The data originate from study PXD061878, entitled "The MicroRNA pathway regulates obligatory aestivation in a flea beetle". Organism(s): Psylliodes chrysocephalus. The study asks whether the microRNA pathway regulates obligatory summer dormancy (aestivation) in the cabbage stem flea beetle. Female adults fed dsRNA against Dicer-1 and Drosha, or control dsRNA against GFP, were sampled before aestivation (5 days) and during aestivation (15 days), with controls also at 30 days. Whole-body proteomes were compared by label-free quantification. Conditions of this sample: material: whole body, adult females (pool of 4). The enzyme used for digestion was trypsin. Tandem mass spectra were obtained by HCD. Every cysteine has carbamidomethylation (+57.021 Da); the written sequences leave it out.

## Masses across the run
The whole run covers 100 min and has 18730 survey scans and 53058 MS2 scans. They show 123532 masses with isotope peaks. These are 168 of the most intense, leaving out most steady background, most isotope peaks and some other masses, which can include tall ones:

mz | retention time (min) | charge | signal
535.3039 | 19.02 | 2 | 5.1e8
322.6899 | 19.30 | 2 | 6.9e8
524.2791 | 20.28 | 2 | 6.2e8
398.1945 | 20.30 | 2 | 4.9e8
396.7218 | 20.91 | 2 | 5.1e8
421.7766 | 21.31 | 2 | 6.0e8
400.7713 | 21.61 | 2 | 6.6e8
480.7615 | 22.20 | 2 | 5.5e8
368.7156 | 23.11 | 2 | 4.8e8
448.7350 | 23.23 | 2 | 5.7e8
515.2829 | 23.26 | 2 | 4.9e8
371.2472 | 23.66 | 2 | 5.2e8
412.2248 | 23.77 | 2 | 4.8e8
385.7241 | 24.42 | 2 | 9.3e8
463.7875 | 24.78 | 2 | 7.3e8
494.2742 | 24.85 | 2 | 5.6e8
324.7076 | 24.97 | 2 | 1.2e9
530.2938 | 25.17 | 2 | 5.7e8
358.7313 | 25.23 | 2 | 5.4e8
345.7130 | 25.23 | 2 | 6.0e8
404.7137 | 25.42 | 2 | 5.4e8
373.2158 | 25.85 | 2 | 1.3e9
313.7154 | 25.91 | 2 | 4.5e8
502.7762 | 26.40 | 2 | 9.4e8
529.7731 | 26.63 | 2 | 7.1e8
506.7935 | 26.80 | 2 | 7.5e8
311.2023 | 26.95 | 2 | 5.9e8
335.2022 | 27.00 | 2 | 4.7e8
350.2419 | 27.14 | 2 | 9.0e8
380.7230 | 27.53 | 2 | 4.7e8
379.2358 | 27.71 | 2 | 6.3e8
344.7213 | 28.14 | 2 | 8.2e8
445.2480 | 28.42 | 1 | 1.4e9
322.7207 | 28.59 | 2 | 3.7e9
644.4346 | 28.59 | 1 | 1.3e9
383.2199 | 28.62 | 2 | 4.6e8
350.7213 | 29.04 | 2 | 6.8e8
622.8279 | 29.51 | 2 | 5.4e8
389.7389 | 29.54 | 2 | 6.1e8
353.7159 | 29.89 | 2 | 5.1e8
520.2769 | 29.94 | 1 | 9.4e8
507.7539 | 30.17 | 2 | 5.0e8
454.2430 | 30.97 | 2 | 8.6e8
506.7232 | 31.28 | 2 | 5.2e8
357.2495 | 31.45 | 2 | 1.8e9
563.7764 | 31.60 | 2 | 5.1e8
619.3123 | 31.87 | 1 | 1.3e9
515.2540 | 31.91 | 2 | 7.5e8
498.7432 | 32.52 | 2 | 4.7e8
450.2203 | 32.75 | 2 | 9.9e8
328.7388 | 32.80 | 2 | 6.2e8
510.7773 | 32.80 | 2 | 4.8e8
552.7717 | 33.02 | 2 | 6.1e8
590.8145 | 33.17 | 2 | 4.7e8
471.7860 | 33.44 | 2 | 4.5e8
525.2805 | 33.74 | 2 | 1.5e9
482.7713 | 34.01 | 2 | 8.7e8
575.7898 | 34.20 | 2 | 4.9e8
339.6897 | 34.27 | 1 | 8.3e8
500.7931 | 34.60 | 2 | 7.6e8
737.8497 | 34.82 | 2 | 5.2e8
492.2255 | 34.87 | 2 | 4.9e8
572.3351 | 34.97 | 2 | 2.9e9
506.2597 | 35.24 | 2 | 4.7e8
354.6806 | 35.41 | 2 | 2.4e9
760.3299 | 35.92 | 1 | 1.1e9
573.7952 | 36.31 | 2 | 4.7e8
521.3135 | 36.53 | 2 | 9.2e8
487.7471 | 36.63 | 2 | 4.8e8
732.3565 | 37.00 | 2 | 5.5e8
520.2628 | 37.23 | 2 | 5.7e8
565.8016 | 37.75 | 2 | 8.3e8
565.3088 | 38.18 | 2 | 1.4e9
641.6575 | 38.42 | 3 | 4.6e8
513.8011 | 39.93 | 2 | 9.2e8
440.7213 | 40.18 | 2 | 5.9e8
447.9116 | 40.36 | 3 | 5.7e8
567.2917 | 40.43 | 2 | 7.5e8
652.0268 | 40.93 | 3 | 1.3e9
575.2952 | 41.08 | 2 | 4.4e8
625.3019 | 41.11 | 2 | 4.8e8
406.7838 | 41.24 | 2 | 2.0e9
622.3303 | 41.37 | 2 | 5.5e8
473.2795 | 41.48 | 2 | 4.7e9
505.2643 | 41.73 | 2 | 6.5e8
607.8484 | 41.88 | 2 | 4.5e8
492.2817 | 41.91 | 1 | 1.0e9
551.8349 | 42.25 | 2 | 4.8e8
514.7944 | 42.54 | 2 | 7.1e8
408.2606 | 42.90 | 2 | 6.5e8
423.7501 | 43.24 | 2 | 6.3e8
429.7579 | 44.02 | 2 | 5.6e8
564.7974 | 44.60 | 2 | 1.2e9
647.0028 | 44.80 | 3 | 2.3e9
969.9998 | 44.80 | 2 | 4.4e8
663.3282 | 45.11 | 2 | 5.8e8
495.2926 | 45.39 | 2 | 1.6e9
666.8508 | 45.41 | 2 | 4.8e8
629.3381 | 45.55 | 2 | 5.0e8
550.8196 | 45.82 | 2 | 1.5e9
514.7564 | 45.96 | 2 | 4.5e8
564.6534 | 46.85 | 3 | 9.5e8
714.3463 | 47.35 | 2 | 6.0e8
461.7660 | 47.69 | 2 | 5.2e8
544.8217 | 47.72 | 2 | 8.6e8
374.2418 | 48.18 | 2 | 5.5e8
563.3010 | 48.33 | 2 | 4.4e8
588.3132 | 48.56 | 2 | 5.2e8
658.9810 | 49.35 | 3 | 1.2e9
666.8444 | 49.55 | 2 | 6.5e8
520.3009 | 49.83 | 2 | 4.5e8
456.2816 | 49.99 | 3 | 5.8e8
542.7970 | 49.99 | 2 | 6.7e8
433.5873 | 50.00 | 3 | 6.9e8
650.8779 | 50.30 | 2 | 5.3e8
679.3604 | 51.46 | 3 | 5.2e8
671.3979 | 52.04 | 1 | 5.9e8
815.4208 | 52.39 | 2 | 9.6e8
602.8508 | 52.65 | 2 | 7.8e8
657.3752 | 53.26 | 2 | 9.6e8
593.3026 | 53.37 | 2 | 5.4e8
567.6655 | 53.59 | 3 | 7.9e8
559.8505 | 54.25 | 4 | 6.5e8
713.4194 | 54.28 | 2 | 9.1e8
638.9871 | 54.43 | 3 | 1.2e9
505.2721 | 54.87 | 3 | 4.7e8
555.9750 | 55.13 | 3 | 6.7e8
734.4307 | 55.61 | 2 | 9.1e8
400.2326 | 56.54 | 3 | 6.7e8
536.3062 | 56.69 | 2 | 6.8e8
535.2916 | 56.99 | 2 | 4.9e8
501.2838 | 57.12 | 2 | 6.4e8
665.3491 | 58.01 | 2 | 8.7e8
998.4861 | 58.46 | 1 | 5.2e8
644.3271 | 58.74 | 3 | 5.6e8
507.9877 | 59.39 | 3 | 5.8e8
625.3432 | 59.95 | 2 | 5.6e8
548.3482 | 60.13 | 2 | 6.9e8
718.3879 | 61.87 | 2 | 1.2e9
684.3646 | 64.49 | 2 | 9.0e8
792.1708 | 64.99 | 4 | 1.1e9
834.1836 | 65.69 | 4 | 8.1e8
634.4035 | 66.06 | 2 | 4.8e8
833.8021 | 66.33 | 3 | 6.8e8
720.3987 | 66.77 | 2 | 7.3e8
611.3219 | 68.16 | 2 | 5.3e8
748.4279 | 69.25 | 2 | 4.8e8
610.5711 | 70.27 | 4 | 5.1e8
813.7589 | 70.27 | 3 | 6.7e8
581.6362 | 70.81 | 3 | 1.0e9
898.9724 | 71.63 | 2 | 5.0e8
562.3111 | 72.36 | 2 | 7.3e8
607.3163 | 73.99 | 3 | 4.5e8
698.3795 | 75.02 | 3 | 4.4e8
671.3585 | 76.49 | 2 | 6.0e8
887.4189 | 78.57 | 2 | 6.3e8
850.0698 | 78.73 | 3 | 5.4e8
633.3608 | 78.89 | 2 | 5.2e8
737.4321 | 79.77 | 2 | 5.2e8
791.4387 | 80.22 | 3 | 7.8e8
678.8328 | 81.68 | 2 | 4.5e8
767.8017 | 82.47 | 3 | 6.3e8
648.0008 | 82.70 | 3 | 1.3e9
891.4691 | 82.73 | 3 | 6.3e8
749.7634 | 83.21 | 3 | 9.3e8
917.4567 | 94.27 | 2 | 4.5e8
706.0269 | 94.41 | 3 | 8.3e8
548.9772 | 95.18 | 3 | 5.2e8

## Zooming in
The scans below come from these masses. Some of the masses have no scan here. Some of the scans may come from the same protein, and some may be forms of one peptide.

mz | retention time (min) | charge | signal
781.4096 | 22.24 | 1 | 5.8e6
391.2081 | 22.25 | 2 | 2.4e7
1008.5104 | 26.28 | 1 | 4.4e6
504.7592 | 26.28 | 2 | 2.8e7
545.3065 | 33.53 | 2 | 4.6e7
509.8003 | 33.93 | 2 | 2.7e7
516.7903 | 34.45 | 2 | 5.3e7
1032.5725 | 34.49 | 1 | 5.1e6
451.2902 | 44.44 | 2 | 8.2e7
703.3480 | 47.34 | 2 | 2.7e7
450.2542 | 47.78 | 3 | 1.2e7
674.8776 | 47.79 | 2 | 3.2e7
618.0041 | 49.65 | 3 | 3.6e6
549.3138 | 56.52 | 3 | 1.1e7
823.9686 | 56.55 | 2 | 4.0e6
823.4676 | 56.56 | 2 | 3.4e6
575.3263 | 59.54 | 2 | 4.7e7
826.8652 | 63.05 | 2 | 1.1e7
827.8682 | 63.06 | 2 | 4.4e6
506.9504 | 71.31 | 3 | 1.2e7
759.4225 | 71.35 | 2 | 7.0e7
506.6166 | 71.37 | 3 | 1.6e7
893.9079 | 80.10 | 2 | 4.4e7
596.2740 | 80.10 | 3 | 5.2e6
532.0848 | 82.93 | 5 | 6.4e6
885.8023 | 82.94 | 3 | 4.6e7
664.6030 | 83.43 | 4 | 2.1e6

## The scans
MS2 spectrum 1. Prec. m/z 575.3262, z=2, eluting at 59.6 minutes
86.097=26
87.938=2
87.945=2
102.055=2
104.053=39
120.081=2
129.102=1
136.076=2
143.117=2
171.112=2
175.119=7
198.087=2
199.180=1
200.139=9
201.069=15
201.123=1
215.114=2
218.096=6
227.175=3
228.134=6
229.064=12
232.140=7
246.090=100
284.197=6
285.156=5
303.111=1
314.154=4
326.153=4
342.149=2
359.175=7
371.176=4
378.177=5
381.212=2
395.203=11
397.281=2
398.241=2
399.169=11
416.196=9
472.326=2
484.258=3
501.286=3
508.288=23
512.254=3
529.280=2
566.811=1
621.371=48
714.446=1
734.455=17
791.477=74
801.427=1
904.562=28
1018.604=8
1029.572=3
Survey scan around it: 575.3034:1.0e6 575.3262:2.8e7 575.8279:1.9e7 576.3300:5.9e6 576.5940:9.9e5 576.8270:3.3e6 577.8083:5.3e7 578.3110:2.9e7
Assigned peaks:
mz,ion
175.119,y1 +R
232.140,y2 +G
395.203,y3 +Y
508.288,y4 +L
621.371,y5 +I
734.455,y6 +I
791.477,y7 +G
904.562,y8 +I
1018.604,y9 +N
246.090,b2 +MN
359.175,b3 +I
416.196,b4 +G
529.280,b5 +I
215.114,y2-NH3
378.177,y3-NH3
229.064,b2-NH3
342.149,b3-NH3
399.169,b4-NH3
512.254,b5-NH3
218.096,a2
501.286,a5
566.811,parent-NH3++
143.117,internal IG-CO
171.112,internal IG
199.180,internal II-CO
200.139,internal NI-CO
227.175,internal II
228.134,internal NI
284.197,internal IGI
285.156,internal NIG
397.281,internal IGII
398.241,internal NIGI
86.097,immonium L/I
104.053,immonium M
136.076,immonium Y
Match: MNIGIILYGR
Chance of being right: 99%
From: Chitinase II/V-like catalytic domain-containing protein (PSYICH_LOCUS5929, A0A9P0GBD7)

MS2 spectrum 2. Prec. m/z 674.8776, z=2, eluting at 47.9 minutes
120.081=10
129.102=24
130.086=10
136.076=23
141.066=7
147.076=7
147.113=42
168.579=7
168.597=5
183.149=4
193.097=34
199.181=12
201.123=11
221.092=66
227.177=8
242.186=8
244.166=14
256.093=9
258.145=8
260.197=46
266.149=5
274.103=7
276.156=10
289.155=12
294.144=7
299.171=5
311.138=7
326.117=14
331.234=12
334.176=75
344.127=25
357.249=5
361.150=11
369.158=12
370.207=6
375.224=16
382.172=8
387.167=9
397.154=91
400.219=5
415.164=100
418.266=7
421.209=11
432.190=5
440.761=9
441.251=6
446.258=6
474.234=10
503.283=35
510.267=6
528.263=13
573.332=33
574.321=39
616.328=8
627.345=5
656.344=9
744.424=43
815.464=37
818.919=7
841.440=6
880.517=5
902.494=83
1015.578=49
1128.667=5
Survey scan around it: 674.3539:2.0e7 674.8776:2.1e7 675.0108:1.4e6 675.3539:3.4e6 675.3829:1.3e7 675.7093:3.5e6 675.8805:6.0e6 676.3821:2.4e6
Assigned peaks:
mz,ion
147.113,y1 +K
276.156,y2 +E
375.224,y3 +V
446.258,y4 +A
503.283,y5 +G
574.321,y6 +A
744.424,y8 +AV
815.464,y9 +A
902.494,y10 +S
1015.578,y11 +L
1128.667,y12 +I
221.092,b2 +GY
334.176,b3 +I
129.102,y1-H2O
130.086,y1-NH3
258.145,y2-H2O
193.097,a2
199.181,internal IL-CO
201.123,internal LS
227.177,internal IL
299.171,internal AVAG
136.076,immonium Y
Match: GYILSAAVAGAVEK
Chance of being right: 99%
From: Chitinase II/V-like catalytic domain-containing protein (PSYICH_LOCUS5929, A0A9P0GBD7)

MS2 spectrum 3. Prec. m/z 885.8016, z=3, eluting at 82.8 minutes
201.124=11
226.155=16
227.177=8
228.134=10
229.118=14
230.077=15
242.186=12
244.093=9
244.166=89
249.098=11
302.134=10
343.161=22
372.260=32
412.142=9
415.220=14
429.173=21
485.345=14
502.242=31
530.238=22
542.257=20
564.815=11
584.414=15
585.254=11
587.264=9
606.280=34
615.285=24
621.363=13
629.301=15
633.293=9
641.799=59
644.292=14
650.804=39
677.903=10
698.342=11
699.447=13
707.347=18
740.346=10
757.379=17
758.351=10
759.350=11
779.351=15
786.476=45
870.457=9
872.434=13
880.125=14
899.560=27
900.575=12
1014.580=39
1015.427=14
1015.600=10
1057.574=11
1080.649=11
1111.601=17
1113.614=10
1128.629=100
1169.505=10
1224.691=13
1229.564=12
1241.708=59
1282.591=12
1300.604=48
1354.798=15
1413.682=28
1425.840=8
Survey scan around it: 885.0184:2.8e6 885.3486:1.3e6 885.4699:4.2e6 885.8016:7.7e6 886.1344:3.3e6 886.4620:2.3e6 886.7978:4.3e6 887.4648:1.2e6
Assigned peaks:
mz,ion
244.166,y2 +PK
372.260,y3 +K
485.345,y4 +L
584.414,y5 +V
699.447,y6 +D
786.476,y7 +S
899.560,y8 +L
1014.580,y9 +D
1128.629,y10 +N
564.815,y10++
1241.708,y11 +L
621.363,y11++
1354.798,y12 +L
677.903,y12++
1425.840,y13 +A
1113.614,y20++
230.077,b3 +GGD
429.173,b5 +QA
542.257,b6 +I
1015.427,b10
1229.564,b12 +LT
615.285,b12++
1300.604,b13 +A
650.804,b13++
1413.682,b14 +L
707.347,b14++
226.155,y2-H2O
1111.601,y10-NH3
1224.691,y11-NH3
412.142,b5-NH3
606.280,b12-H2O++
1282.591,b13-H2O
641.799,b13-H2O++
698.342,b14-H2O++
201.124,internal LS
227.177,internal LL
228.134,internal LN
229.118,internal ID
242.186,internal LK
244.093,internal DQ
302.134,internal SDV
343.161,internal LND
415.220,internal LSDV
Match: GGDQAIDKDDLTALLNDLSDVLKPK as its M+1 isotope
Chance of being right: 99%
From: Chitinase II/V-like catalytic domain-containing protein (PSYICH_LOCUS5929, A0A9P0GBD7)

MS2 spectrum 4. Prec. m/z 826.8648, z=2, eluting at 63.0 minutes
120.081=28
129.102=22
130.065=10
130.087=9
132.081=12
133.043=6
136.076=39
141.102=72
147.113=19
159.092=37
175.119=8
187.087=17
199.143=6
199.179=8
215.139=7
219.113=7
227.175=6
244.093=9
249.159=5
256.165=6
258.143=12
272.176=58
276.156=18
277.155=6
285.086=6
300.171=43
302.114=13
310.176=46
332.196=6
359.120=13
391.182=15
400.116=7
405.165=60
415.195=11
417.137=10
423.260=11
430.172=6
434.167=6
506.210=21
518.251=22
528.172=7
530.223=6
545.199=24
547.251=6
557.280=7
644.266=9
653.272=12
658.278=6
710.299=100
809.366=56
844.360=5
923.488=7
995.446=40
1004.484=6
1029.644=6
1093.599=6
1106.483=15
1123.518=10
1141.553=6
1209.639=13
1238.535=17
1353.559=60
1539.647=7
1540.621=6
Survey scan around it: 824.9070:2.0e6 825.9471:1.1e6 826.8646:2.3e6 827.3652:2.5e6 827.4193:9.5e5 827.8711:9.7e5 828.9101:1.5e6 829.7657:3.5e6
Assigned peaks:
mz,ion
147.113,y1 +K
276.156,y2 +E
391.182,y3 +D
506.210,y4 +D
653.272,y5 +F
710.299,y6 +G
809.366,y7 +V
995.446,y8 +W
1238.535,y10 +DQ
1353.559,y11 +D
1539.647,y12 +W
300.171,b2 +IW
415.195,b3 +D
530.223,b4 +D
658.278,b5 +Q
844.360,b6 +W
129.102,y1-H2O
130.087,y1-NH3
258.143,y2-H2O
1106.483,y9-NH3
272.176,a2
244.093,internal DQ
302.114,internal WD
359.120,internal DDQ
417.137,internal WDD
430.172,internal DQW
545.199,internal WDDQ
120.081,immonium F
159.092,immonium W
Match: IWDDQWVGFDDEK
Chance of being right: 99%
From: Chitinase II/V-like catalytic domain-containing protein (PSYICH_LOCUS5929, A0A9P0GBD7)

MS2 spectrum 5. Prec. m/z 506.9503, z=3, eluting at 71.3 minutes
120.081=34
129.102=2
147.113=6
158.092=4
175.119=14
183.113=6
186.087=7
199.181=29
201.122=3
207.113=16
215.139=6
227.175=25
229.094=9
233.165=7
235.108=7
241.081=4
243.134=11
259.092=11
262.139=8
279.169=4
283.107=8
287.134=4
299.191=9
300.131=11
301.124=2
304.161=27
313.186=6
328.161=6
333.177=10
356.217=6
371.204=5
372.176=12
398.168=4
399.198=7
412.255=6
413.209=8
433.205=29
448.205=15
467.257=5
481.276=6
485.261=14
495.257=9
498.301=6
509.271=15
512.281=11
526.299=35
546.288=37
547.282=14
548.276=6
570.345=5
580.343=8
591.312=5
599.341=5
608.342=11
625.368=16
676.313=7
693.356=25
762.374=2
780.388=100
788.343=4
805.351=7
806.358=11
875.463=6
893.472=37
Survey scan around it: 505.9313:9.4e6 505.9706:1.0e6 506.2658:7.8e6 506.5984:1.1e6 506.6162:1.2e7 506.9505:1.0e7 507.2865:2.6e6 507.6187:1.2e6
Assigned peaks:
mz,ion
175.119,y1 +R
304.161,y2 +E
433.205,y3 +E
546.288,y4 +I
693.356,y5 +F
780.388,y6 +S
893.472,y7 +L
227.175,b2 +IL
412.255,b4 +AN
526.299,b5 +N
625.368,b6 +V
158.092,y1-NH3
287.134,y2-NH3
762.374,y6-H2O
875.463,y7-H2O
509.271,b5-NH3
608.342,b6-NH3
199.181,a2
498.301,a5
183.113,internal LS-H2O
186.087,internal AN
201.122,internal LS
207.113,internal SF-CO
215.139,internal IE-CO
229.094,internal NN
235.108,internal SF
241.081,internal EE-H2O
243.134,internal IE
259.092,internal EE
300.131,internal ANN
328.161,internal NNV
372.176,internal IEE
399.198,internal ANNV
120.081,immonium F
Match: ILANNVLSFIEER as its M+1 isotope
Chance of being right: 99%
From: Chitinase II/V-like catalytic domain-containing protein (PSYICH_LOCUS5929, A0A9P0GBD7)

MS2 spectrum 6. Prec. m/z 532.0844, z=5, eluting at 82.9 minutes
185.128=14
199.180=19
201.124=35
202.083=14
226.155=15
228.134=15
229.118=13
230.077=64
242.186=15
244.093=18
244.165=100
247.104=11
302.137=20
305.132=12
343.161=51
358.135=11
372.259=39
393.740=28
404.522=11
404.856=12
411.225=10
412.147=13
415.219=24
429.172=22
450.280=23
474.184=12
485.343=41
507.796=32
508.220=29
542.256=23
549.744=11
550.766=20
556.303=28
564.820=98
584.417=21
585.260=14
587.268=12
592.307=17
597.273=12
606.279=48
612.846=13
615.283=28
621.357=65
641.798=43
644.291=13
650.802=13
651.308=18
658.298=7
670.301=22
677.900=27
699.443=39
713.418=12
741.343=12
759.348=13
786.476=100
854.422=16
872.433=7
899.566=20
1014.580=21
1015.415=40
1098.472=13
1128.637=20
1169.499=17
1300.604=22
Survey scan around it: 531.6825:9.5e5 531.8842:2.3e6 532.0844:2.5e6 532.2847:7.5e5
Assigned peaks:
mz,ion
244.165,y2 +PK
372.259,y3 +K
485.343,y4 +L
584.417,y5 +V
699.443,y6 +D
786.476,y7 +S
393.740,y7++
899.566,y8 +L
450.280,y8++
1014.580,y9 +D
507.796,y9++
1128.637,y10 +N
564.820,y10++
621.357,y11++ +L
677.900,y12++ +L
713.418,y13++ +A
230.077,b3 +GGD
358.135,b4 +Q
429.172,b5 +A
542.256,b6 +I
508.220,b10++
615.283,b12++ +LT
1300.604,b13 +A
650.802,b13++
226.155,y2-H2O
556.303,y10-NH3++
612.846,y11-NH3++
412.147,b5-NH3
606.279,b12-H2O++
641.798,b13-H2O++
202.083,a3
185.128,internal AI
201.124,internal LS
228.134,internal LN
229.118,internal ID
242.186,internal LK
244.093,internal DQ
302.137,internal SDV
343.161,internal LND
415.219,internal LSDV
474.184,internal DKDD
651.308,b13++ isotope
Match: GGDQAIDKDDLTALLNDLSDVLKPK as its M+2 isotope
Chance of being right: 99%
From: Chitinase II/V-like catalytic domain-containing protein (PSYICH_LOCUS5929, A0A9P0GBD7)

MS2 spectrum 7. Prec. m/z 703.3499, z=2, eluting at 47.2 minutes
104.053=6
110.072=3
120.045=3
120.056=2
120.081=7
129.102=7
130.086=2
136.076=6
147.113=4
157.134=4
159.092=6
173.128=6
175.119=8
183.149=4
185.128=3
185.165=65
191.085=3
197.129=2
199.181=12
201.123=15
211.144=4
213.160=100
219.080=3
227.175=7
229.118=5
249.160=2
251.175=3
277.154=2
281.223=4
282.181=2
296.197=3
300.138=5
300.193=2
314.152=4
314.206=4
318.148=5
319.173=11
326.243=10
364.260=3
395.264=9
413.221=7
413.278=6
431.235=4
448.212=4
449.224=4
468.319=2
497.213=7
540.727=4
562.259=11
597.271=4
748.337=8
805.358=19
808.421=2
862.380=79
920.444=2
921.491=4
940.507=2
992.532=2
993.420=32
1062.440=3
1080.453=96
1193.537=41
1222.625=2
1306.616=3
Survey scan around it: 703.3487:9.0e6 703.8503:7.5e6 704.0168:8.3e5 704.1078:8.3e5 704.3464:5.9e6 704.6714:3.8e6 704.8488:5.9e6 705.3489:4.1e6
Assigned peaks:
mz,ion
175.119,y1 +R
319.173,y3 +GS
448.212,y4 +E
562.259,y5 +N
748.337,y6 +W
805.358,y7 +G
862.380,y8 +G
993.420,y9 +M
497.213,y9++
1080.453,y10 +S
540.727,y10++
1193.537,y11 +I
597.271,y11++
1306.616,y12 +L
213.160,b2 +VL
326.243,b3 +I
413.278,b4 +S
1062.440,y10-H2O
395.264,b4-H2O
185.165,a2
173.128,internal IS-CO
191.085,internal SM-CO
199.181,internal LI-CO
201.123,internal IS
219.080,internal SM
227.175,internal LI
296.197,internal LIS-H2O
314.206,internal LIS
104.053,immonium M
159.092,immonium W
Match: VLISMGGWNEGSR
Chance of being right: 99%
From: Chitinase II/V-like catalytic domain-containing protein (PSYICH_LOCUS5929, A0A9P0GBD7)

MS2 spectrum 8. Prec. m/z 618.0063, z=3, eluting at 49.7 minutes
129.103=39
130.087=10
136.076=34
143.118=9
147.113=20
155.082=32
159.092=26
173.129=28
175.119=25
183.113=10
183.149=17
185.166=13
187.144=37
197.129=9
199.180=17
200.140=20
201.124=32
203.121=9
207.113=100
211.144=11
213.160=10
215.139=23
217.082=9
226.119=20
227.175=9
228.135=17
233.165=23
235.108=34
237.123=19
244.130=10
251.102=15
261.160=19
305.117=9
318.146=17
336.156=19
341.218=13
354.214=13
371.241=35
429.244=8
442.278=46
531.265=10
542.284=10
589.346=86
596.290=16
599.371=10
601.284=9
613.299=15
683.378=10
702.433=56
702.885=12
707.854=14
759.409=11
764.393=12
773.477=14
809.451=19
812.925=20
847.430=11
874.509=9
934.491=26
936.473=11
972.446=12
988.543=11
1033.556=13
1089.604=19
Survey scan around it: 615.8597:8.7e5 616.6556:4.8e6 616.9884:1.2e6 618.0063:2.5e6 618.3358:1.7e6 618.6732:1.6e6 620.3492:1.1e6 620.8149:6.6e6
Assigned peaks:
mz,ion
175.119,y1 +R
371.241,y3 +PV
442.278,y4 +A
589.346,y5 +F
702.433,y6 +L
773.477,y7 +A
874.509,y8 +T
1089.604,y10 +TN
809.451,y15++
235.108,b2 +SF
336.156,b3 +T
354.214,y3-NH3
429.244,y8-NH3++
318.146,b3-H2O
847.430,b8-NH3
531.265,b10-H2O++
207.113,a2
187.144,internal TL-CO
197.129,internal PV
215.139,internal TL
233.165,internal LF-CO
244.130,internal DK
261.160,internal LF
Match: SFTLADKTNTALFAPVR
Chance of being right: 99%
From: Chitinase II/V-like catalytic domain-containing protein (PSYICH_LOCUS5929, A0A9P0GBD7)

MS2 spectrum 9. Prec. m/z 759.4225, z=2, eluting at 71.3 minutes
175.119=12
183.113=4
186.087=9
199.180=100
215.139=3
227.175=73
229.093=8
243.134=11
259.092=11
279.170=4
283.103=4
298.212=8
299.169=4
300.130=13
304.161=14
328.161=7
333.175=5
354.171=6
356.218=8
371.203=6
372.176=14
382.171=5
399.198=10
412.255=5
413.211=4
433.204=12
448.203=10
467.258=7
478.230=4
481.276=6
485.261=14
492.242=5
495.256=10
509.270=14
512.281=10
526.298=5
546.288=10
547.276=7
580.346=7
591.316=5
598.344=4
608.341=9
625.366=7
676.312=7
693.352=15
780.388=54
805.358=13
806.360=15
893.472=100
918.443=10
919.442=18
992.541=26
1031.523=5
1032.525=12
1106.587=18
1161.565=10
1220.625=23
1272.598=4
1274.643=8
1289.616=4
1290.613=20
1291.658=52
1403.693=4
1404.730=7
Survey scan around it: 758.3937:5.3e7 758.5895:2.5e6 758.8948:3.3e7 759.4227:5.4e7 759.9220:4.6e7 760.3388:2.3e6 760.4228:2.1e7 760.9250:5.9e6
Assigned peaks:
mz,ion
175.119,y1 +R
304.161,y2 +E
433.204,y3 +E
546.288,y4 +I
693.352,y5 +F
780.388,y6 +S
893.472,y7 +L
992.541,y8 +V
1106.587,y9 +N
1220.625,y10 +N
1291.658,y11 +A
227.175,b2 +IL
298.212,b3 +A
412.255,b4 +N
526.298,b5 +N
625.366,b6 +V
1274.643,y11-NH3
509.270,b5-NH3
608.341,b6-NH3
199.180,a2
186.087,internal AN
215.139,internal IE-CO
229.093,internal NN
243.134,internal IE
259.092,internal EE
299.169,internal LAN
300.130,internal ANN
328.161,internal NNV
372.176,internal IEE
399.198,internal ANNV
413.211,internal LANN
Match: ILANNVLSFIEER
Chance of being right: 99%
From: Chitinase II/V-like catalytic domain-containing protein (PSYICH_LOCUS5929, A0A9P0GBD7)

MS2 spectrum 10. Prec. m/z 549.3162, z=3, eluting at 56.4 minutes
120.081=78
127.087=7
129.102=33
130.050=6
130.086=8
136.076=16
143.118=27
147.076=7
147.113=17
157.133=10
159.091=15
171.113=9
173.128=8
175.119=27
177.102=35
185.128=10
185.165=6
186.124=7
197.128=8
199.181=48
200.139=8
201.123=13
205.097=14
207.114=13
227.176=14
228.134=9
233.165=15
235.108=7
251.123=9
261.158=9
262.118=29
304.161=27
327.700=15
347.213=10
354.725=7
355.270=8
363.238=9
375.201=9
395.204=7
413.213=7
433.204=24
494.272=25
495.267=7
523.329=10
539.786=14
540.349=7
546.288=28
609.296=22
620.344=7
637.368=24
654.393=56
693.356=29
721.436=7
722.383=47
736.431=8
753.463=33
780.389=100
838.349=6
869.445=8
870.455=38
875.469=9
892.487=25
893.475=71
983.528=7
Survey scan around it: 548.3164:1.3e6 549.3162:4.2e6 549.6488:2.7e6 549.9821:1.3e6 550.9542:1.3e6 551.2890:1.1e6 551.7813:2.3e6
Compared with scan 9, the neutral mass is about 128.10 Da heavier. Recurring here: scan 9's y1, y2, y3, y4, y5, y6 and y7. Moved by the same mass: that scan's b2 to 355.270 (b3 here), b4 to 540.349 (b5 here), b5 to 654.393 (b6 here), b6 to 753.463 (b7 here).
Assigned peaks:
mz,ion
175.119,y1 +R
304.161,y2 +E
433.204,y3 +E
546.288,y4 +I
693.356,y5 +F
780.389,y6 +S
893.475,y7 +L
355.270,b3 +KIL
540.349,b5 +AN
654.393,b6 +N
327.700,b6++
753.463,b7 +V
875.469,y7-H2O
523.329,b5-NH3
637.368,b6-NH3
736.431,b7-NH3
157.133,internal LA-CO
173.128,internal LS-CO
185.128,internal LA
199.181,internal IL-CO
201.123,internal LS
207.114,internal SF-CO
227.176,internal IL
233.165,internal FI-CO
235.108,internal SF
261.158,internal FI
413.213,internal LANN
120.081,immonium F
Match: KILANNVLSFIEER
Chance of being right: 99%
From: Chitinase II/V-like catalytic domain-containing protein (PSYICH_LOCUS5929, A0A9P0GBD7)

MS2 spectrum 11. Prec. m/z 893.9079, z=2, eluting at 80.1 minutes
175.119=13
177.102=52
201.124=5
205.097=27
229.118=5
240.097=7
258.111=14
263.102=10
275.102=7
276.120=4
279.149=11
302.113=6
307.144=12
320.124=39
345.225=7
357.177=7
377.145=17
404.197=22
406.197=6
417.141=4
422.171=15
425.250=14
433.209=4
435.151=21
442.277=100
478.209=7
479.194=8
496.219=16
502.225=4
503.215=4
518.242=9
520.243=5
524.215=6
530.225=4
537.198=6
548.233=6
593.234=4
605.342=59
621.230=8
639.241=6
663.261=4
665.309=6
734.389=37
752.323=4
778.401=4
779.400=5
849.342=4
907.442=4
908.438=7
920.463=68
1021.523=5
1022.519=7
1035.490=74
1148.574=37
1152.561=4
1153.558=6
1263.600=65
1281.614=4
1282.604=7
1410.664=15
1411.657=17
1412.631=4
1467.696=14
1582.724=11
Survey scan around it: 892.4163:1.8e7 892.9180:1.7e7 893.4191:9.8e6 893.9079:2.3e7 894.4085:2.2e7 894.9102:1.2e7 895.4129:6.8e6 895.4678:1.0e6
Assigned peaks:
mz,ion
175.119,y1 +R
345.225,y3 +GL
442.277,y4 +P
605.342,y5 +Y
734.389,y6 +E
920.463,y7 +W
1035.490,y8 +D
1148.574,y9 +L
1263.600,y10 +D
1410.664,y11 +F
1467.696,y12 +G
1582.724,y13 +D
205.097,b2 +GF
320.124,b3 +D
377.145,b4 +G
524.215,b5 +F
639.241,b6 +D
752.323,b7 +L
425.250,y4-NH3
302.113,b3-H2O
621.230,b6-H2O
849.342,b8-H2O
177.102,a2
496.219,a5
201.124,internal DL-CO
229.118,internal DL
263.102,internal FD
433.209,internal GFDL
435.151,internal DGFD
479.194,internal WEY
530.225,internal DLDW
1411.657,y11 isotope
Match: GFDGFDLDWEYPGLR
Chance of being right: 99%
From: Chitinase II/V-like catalytic domain-containing protein (PSYICH_LOCUS5929, A0A9P0GBD7)

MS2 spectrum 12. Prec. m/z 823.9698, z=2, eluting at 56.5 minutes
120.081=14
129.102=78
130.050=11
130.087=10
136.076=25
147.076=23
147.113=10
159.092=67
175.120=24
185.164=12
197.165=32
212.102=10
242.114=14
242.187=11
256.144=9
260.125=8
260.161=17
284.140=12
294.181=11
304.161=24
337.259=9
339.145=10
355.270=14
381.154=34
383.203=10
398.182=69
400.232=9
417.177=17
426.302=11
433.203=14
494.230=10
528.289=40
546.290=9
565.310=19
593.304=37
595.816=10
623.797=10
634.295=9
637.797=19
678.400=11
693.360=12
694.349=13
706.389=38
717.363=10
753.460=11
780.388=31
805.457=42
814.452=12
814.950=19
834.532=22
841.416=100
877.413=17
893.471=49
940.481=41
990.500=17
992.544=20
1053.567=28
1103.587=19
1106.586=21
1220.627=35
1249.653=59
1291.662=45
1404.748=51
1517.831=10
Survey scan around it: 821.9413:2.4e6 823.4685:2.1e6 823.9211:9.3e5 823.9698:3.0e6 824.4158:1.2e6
Assigned peaks:
mz,ion
175.120,y1 +R
304.161,y2 +E
433.203,y3 +E
546.290,y4 +I
693.360,y5 +F
780.388,y6 +S
893.471,y7 +L
992.544,y8 +V
1106.586,y9 +N
1220.627,y10 +N
1291.662,y11 +A
1404.748,y12 +L
1517.831,y13 +I
242.187,b2 +KI
355.270,b3 +L
426.302,b4 +A
753.460,b7 +NNV
337.259,b3-H2O
814.452,parent-H2O++
814.950,parent-NH3++
120.081,immonium F
Match: KILANNVLSFIEER as its M+1 isotope
Chance of being right: 99%
From: Chitinase II/V-like catalytic domain-containing protein (PSYICH_LOCUS5929, A0A9P0GBD7)

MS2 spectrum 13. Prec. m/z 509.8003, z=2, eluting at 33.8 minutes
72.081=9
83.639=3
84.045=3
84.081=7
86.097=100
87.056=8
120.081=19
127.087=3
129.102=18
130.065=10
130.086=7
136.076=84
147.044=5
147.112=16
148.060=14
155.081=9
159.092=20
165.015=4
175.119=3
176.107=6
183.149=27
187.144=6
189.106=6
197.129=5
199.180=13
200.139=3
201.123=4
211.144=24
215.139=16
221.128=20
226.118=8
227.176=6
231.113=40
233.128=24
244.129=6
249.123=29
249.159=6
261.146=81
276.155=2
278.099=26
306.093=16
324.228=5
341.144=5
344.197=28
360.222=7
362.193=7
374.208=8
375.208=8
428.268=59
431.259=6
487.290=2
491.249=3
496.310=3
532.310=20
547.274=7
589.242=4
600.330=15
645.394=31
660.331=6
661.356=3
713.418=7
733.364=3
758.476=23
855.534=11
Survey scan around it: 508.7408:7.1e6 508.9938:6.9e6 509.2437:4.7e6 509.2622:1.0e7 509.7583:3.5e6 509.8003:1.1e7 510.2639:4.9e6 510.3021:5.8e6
Assigned peaks:
mz,ion
147.112,y1 +K
360.222,y3 +VN
431.259,y4 +A
532.310,y5 +T
645.394,y6 +L
758.476,y7 +L
855.534,y8 +P
428.268,y8++
374.208,b3 +YPL
487.290,b4 +L
129.102,y1-H2O
130.086,y1-NH3
244.129,y2-NH3
233.128,a2
183.149,internal PL-CO
187.144,internal LT-CO
197.129,internal LT-H2O
199.180,internal LL-CO
211.144,internal PL
215.139,internal LT
227.176,internal LL
324.228,internal PLL
496.310,internal PLLTA
72.081,immonium V
84.081,immonium K-NH3
86.097,immonium L/I
87.056,immonium N
136.076,immonium Y
Match: YPLLTAVNK
Chance of being right: 99%
From: Chitinase II/V-like catalytic domain-containing protein (PSYICH_LOCUS5929, A0A9P0GBD7)

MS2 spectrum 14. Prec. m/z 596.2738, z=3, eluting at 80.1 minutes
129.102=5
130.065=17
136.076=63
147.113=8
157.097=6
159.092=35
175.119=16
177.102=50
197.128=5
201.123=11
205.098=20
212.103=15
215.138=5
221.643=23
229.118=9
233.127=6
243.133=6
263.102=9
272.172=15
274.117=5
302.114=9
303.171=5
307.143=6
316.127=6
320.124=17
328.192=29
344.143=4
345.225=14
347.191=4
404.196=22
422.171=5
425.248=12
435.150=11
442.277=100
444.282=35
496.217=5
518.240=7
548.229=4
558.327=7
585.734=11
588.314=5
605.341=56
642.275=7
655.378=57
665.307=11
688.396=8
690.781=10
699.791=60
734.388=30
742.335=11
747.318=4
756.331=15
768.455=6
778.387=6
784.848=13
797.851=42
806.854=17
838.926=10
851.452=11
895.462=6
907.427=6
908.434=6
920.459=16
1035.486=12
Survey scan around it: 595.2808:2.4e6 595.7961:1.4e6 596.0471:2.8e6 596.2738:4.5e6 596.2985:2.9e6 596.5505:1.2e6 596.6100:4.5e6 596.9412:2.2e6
Same neutral mass as scan 11, in a different charge state and at about the same time. Shared peaks include that scan's b3, y1, y3, y4, y5, y6, y7 and y8.
Assigned peaks:
mz,ion
175.119,y1 +R
345.225,y3 +GL
442.277,y4 +P
221.643,y4++
605.341,y5 +Y
303.171,y5++
734.388,y6 +E
920.459,y7 +W
1035.486,y8 +D
205.098,b2 +GF
320.124,b3 +D
328.192,y3-NH3
425.248,y4-NH3
588.314,y5-NH3
302.114,b3-H2O
177.102,a2
201.123,internal DL-CO
229.118,internal DL
263.102,internal FD
316.127,internal WE
344.143,internal DLD
435.150,internal DGFD
136.076,immonium Y
159.092,immonium W
Match: GFDGFDLDWEYPGLR
Chance of being right: 99%
From: Chitinase II/V-like catalytic domain-containing protein (PSYICH_LOCUS5929, A0A9P0GBD7)

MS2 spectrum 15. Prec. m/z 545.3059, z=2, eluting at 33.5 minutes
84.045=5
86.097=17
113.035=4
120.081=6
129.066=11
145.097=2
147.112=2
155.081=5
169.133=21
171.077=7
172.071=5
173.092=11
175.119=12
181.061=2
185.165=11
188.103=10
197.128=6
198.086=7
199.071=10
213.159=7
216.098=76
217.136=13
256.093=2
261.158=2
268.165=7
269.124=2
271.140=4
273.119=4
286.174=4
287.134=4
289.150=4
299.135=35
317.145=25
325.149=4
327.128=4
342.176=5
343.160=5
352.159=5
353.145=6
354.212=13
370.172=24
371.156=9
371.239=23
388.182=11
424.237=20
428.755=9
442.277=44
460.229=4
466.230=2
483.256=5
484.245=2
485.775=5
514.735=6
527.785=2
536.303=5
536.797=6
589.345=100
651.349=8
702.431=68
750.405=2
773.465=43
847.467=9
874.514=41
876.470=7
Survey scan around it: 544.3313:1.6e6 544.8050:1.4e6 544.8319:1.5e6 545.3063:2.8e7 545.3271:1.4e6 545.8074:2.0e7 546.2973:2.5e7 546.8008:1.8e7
Compared with scan 8, this peptide measures about 762.40 Da lighter. Shared peaks include scan 8's y1, y3, y4, y5, y6, y7 and y8.
Assigned peaks:
mz,ion
175.119,y1 +R
371.239,y3 +PV
442.277,y4 +A
589.345,y5 +F
702.431,y6 +L
773.465,y7 +A
874.514,y8 +T
216.098,b2 +TN
317.145,b3 +T
388.182,b4 +A
354.212,y3-NH3
428.755,y8-H2O++
485.775,y9-H2O++
198.086,b2-H2O
199.071,b2-NH3
299.135,b3-H2O
370.172,b4-H2O
371.156,b4-NH3
483.256,b5-H2O
188.103,a2
289.150,a3
536.303,parent-H2O++
536.797,parent-NH3++
145.097,internal TA-CO
155.081,internal TA-H2O
169.133,internal PV-CO
173.092,internal TA
197.128,internal PV
261.158,internal LF
268.165,internal APV
269.124,internal NTA-H2O
286.174,internal TAL
287.134,internal NTA
86.097,immonium L/I
120.081,immonium F
Match: TNTALFAPVR
Chance of being right: 99%
From: Chitinase II/V-like catalytic domain-containing protein (PSYICH_LOCUS5929, A0A9P0GBD7)

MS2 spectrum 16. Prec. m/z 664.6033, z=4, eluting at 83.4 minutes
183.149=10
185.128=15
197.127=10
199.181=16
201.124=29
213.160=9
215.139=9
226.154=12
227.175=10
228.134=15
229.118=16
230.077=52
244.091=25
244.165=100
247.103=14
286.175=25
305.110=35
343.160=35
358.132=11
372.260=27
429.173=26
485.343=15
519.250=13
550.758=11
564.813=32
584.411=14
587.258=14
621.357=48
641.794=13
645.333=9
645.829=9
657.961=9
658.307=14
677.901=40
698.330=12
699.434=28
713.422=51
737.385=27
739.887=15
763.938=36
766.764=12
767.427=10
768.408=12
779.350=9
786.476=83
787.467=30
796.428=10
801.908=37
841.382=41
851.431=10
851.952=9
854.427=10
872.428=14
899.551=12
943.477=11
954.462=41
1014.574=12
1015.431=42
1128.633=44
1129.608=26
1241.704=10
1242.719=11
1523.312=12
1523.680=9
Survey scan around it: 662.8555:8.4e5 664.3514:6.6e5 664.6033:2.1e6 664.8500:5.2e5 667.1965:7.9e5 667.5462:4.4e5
Assigned peaks:
mz,ion
244.165,y2 +PK
372.260,y3 +K
485.343,y4 +L
584.411,y5 +V
699.434,y6 +D
786.476,y7 +S
899.551,y8 +L
1014.574,y9 +D
1128.633,y10 +N
564.813,y10++
1241.704,y11 +L
621.357,y11++
677.901,y12++ +L
713.422,y13++ +A
763.938,y14++ +T
230.077,b3 +GGD
358.132,b4 +Q
429.173,b5 +A
1015.431,b10
226.154,y2-H2O
641.794,b13-H2O++
698.330,b14-H2O++
185.128,internal AI
197.127,internal LT-H2O
199.181,internal LL-CO
201.124,internal LS
213.160,internal VL
215.139,internal LT
227.175,internal LL
228.134,internal LN
229.118,internal ID
244.091,internal DQ
286.175,internal LTA
343.160,internal LND
Match: GGDQAIDKDDLTALLNDLSDVLKPK as its M+1 isotope
Chance of being right: 99%
From: Chitinase II/V-like catalytic domain-containing protein (PSYICH_LOCUS5929, A0A9P0GBD7)

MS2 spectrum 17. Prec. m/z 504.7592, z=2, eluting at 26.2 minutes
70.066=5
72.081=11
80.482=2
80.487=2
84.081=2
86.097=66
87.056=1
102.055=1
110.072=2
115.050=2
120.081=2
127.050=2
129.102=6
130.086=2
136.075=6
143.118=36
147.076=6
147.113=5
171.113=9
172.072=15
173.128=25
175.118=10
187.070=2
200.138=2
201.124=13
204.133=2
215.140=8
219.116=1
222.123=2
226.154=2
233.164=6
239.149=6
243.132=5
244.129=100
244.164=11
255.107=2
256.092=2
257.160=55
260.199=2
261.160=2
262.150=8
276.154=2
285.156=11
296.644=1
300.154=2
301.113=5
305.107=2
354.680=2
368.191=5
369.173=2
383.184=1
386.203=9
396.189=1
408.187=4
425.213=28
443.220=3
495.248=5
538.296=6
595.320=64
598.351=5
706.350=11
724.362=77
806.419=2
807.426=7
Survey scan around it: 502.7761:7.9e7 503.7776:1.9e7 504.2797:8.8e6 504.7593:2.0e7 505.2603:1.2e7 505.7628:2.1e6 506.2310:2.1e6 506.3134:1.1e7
Assigned peaks:
mz,ion
175.118,y1 +R
262.150,y2 +S
425.213,y3 +Y
538.296,y4 +I
595.320,y5 +G
724.362,y6 +E
115.050,b2 +GG
172.072,b3 +G
285.156,b4 +I
408.187,y3-NH3
706.350,y6-H2O
396.189,b5-H2O
87.056,a2
257.160,a4
143.118,internal GI-CO
171.113,internal GI
187.070,internal EG
215.140,internal IE-CO
243.132,internal IE
300.154,internal GIE
86.097,immonium L/I
102.055,immonium E
136.075,immonium Y
Match: GGGIEGIYSR
Chance of being right: 99%
From: Chitinase II/V-like catalytic domain-containing protein (PSYICH_LOCUS5929, A0A9P0GBD7)

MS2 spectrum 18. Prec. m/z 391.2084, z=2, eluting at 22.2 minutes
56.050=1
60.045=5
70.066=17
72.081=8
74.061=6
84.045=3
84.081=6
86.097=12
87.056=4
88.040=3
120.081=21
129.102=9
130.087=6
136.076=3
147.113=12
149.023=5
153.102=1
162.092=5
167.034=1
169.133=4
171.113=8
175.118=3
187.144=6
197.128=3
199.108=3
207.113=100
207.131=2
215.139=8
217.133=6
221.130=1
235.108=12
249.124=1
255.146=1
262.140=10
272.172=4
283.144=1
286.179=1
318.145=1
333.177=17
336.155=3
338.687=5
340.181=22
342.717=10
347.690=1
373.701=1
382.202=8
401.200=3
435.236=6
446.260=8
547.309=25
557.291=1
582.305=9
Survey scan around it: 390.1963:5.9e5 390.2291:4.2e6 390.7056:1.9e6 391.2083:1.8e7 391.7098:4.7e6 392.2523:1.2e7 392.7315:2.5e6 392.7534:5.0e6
Assigned peaks:
mz,ion
147.113,y1 +K
262.140,y2 +D
333.177,y3 +A
446.260,y4 +L
547.309,y5 +T
347.690,y6++ +F
235.108,b2 +SF
336.155,b3 +T
129.102,y1-H2O
130.087,y1-NH3
338.687,y6-H2O++
318.145,b3-H2O
60.045,a1
207.113,a2
382.202,parent-H2O++
187.144,internal TL-CO
197.128,internal TL-H2O
215.139,internal TL
221.130,internal FT-CO
249.124,internal FT
401.200,internal TLAD
74.061,immonium T
84.081,immonium K-NH3
86.097,immonium L/I
88.040,immonium D
120.081,immonium F
Match: SFTLADK
Chance of being right: 99%
From: Chitinase II/V-like catalytic domain-containing protein (PSYICH_LOCUS5929, A0A9P0GBD7)

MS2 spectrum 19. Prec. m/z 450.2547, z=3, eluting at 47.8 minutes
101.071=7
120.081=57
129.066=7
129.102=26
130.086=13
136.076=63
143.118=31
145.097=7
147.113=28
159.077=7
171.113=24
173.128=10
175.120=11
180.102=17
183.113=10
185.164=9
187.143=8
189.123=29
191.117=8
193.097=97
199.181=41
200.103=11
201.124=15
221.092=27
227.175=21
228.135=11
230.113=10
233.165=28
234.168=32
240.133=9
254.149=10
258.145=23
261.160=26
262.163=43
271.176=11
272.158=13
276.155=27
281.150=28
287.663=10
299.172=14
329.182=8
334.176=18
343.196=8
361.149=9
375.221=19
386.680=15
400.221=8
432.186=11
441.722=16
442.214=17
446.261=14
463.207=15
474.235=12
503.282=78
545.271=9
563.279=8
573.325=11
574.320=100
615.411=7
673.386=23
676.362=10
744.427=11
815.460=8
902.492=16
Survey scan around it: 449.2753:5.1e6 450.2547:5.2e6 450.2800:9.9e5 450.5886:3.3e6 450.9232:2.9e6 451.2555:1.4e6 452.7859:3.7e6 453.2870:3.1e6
Same neutral mass as scan 2, in a different charge state and at about the same time. The peaks in common include that scan's y2, y3, y4, y5, y6, y8, y9 and y10.
Assigned peaks:
mz,ion
147.113,y1 +K
276.155,y2 +E
375.221,y3 +V
446.261,y4 +A
503.282,y5 +G
574.320,y6 +A
287.663,y6++
673.386,y7 +V
744.427,y8 +A
815.460,y9 +A
902.492,y10 +S
221.092,b2 +GY
334.176,b3 +I
676.362,b7
129.102,y1-H2O
130.086,y1-NH3
258.145,y2-H2O
193.097,a2
101.071,internal AG-CO
129.066,internal AG
143.118,internal AV-CO
159.077,internal SA
171.113,internal AV
173.128,internal LS-CO
183.113,internal LS-H2O
199.181,internal IL-CO
200.103,internal AGA
201.124,internal LS
227.175,internal IL
228.135,internal VAG
230.113,internal SAA
254.149,internal LSA-H2O
272.158,internal LSA
299.172,internal AVAG
329.182,internal SAAV
343.196,internal LSAA
136.076,immonium Y
Match: GYILSAAVAGAVEK
Chance of being right: 99%
From: Chitinase II/V-like catalytic domain-containing protein (PSYICH_LOCUS5929, A0A9P0GBD7)

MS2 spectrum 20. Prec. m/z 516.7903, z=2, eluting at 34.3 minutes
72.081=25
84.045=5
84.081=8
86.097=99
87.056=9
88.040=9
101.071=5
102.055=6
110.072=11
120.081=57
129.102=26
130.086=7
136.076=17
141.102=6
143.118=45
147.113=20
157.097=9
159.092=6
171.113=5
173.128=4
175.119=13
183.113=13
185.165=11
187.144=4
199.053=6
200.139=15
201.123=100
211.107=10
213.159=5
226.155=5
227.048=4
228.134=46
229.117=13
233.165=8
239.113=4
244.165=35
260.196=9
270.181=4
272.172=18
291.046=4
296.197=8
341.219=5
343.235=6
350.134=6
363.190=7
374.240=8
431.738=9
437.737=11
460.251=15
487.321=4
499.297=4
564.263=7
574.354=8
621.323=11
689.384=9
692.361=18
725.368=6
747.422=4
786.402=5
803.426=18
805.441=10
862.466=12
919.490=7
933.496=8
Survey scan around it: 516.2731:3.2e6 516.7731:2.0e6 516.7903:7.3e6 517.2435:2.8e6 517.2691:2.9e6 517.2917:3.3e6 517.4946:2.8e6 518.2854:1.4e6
Assigned peaks:
mz,ion
147.113,y1 +K
244.165,y2 +P
343.235,y3 +V
621.323,y5 +YD
692.361,y6 +A
805.441,y7 +I
919.490,y8 +N
460.251,y8++
228.134,b2 +IN
341.219,b3 +I
129.102,y1-H2O
130.086,y1-NH3
226.155,y2-H2O
211.107,b2-NH3
200.139,a2
350.134,internal AYD
72.081,immonium V
84.081,immonium K-NH3
86.097,immonium L/I
87.056,immonium N
88.040,immonium D
136.076,immonium Y
Match: INIAYDVPK
Chance of being right: 99%
From: Chitinase II/V-like catalytic domain-containing protein (PSYICH_LOCUS5929, A0A9P0GBD7)

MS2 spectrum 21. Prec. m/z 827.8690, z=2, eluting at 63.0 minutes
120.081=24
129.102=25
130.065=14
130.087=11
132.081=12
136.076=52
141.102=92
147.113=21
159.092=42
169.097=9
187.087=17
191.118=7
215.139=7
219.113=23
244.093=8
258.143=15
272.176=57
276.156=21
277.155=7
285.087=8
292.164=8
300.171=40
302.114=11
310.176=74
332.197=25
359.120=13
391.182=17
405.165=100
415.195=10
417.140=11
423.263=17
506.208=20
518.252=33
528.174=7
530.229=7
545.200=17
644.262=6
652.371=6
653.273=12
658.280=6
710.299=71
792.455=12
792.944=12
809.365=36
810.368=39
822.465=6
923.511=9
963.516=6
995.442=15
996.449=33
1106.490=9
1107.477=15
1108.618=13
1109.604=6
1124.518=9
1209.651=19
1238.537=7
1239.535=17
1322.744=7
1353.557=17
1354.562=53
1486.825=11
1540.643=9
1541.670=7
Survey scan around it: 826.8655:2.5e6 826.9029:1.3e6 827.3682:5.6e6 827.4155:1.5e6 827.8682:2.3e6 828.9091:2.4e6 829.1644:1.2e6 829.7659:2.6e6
Assigned peaks:
mz,ion
147.113,y1 +K
276.156,y2 +E
391.182,y3 +D
506.208,y4 +D
653.273,y5 +F
710.299,y6 +G
809.365,y7 +V
995.442,y8 +W
1238.537,y10 +DQ
1353.557,y11 +D
300.171,b2 +IW
415.195,b3 +D
530.229,b4 +D
658.280,b5 +Q
129.102,y1-H2O
130.087,y1-NH3
258.143,y2-H2O
1106.490,y9-NH3
272.176,a2
359.120,internal DDQ
417.140,internal WDD
545.200,internal WDDQ
120.081,immonium F
159.092,immonium W
810.368,y7 isotope
996.449,y8 isotope
1239.535,y10 isotope
1354.562,y11 isotope
Match: IWDDQWVGFDDEK as its M+2 isotope
Chance of being right: 99%
From: Chitinase II/V-like catalytic domain-containing protein (PSYICH_LOCUS5929, A0A9P0GBD7)

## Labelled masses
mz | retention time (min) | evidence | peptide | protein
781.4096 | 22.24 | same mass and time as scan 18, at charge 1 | SFTLADK | Chitinase II/V-like catalytic domain-containing protein (A0A9P0GBD7)
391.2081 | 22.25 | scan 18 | SFTLADK | Chitinase II/V-like catalytic domain-containing protein (A0A9P0GBD7)
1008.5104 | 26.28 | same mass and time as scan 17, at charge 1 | GGGIEGIYSR | Chitinase II/V-like catalytic domain-containing protein (A0A9P0GBD7)
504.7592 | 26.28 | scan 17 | GGGIEGIYSR | Chitinase II/V-like catalytic domain-containing protein (A0A9P0GBD7)
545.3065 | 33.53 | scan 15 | TNTALFAPVR | Chitinase II/V-like catalytic domain-containing protein (A0A9P0GBD7)
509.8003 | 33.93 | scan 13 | YPLLTAVNK | Chitinase II/V-like catalytic domain-containing protein (A0A9P0GBD7)
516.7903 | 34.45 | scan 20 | INIAYDVPK | Chitinase II/V-like catalytic domain-containing protein (A0A9P0GBD7)
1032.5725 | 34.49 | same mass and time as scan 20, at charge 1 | INIAYDVPK | Chitinase II/V-like catalytic domain-containing protein (A0A9P0GBD7)
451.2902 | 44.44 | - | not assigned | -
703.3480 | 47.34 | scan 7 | VLISMGGWNEGSR | Chitinase II/V-like catalytic domain-containing protein (A0A9P0GBD7)
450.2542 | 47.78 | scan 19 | GYILSAAVAGAVEK | Chitinase II/V-like catalytic domain-containing protein (A0A9P0GBD7)
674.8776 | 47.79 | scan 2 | GYILSAAVAGAVEK | Chitinase II/V-like catalytic domain-containing protein (A0A9P0GBD7)
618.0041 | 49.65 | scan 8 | SFTLADKTNTALFAPVR | Chitinase II/V-like catalytic domain-containing protein (A0A9P0GBD7)
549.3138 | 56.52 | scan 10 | KILANNVLSFIEER | Chitinase II/V-like catalytic domain-containing protein (A0A9P0GBD7)
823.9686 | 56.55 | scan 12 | KILANNVLSFIEER as its M+1 isotope | Chitinase II/V-like catalytic domain-containing protein (A0A9P0GBD7)
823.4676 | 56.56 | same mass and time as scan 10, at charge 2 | KILANNVLSFIEER | Chitinase II/V-like catalytic domain-containing protein (A0A9P0GBD7)
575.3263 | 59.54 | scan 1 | MNIGIILYGR | Chitinase II/V-like catalytic domain-containing protein (A0A9P0GBD7)
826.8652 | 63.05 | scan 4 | IWDDQWVGFDDEK | Chitinase II/V-like catalytic domain-containing protein (A0A9P0GBD7)
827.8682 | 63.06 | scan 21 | IWDDQWVGFDDEK as its M+2 isotope | Chitinase II/V-like catalytic domain-containing protein (A0A9P0GBD7)
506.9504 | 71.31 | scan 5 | ILANNVLSFIEER as its M+1 isotope | Chitinase II/V-like catalytic domain-containing protein (A0A9P0GBD7)
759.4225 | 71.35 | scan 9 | ILANNVLSFIEER | Chitinase II/V-like catalytic domain-containing protein (A0A9P0GBD7)
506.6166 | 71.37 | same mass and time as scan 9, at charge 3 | ILANNVLSFIEER | Chitinase II/V-like catalytic domain-containing protein (A0A9P0GBD7)
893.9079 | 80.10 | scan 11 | GFDGFDLDWEYPGLR | Chitinase II/V-like catalytic domain-containing protein (A0A9P0GBD7)
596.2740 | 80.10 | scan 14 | GFDGFDLDWEYPGLR | Chitinase II/V-like catalytic domain-containing protein (A0A9P0GBD7)
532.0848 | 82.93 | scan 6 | GGDQAIDKDDLTALLNDLSDVLKPK as its M+2 isotope | Chitinase II/V-like catalytic domain-containing protein (A0A9P0GBD7)
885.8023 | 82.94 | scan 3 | GGDQAIDKDDLTALLNDLSDVLKPK as its M+1 isotope | Chitinase II/V-like catalytic domain-containing protein (A0A9P0GBD7)
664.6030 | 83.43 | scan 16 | GGDQAIDKDDLTALLNDLSDVLKPK as its M+1 isotope | Chitinase II/V-like catalytic domain-containing protein (A0A9P0GBD7)

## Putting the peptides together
- Scans 1, 2, 3, 4, 5, 6, 7, 8, 9, 10, 11, 12, 13, 14, 15, 16, 17, 18, 19, 20 and 21: 14 peptides of Chitinase II/V-like catalytic domain-containing protein (PSYICH_LOCUS5929, A0A9P0GBD7). These scans cover residues 101-113, 126-202, 265-301, 332-344 and 379-387 of its 392 residues.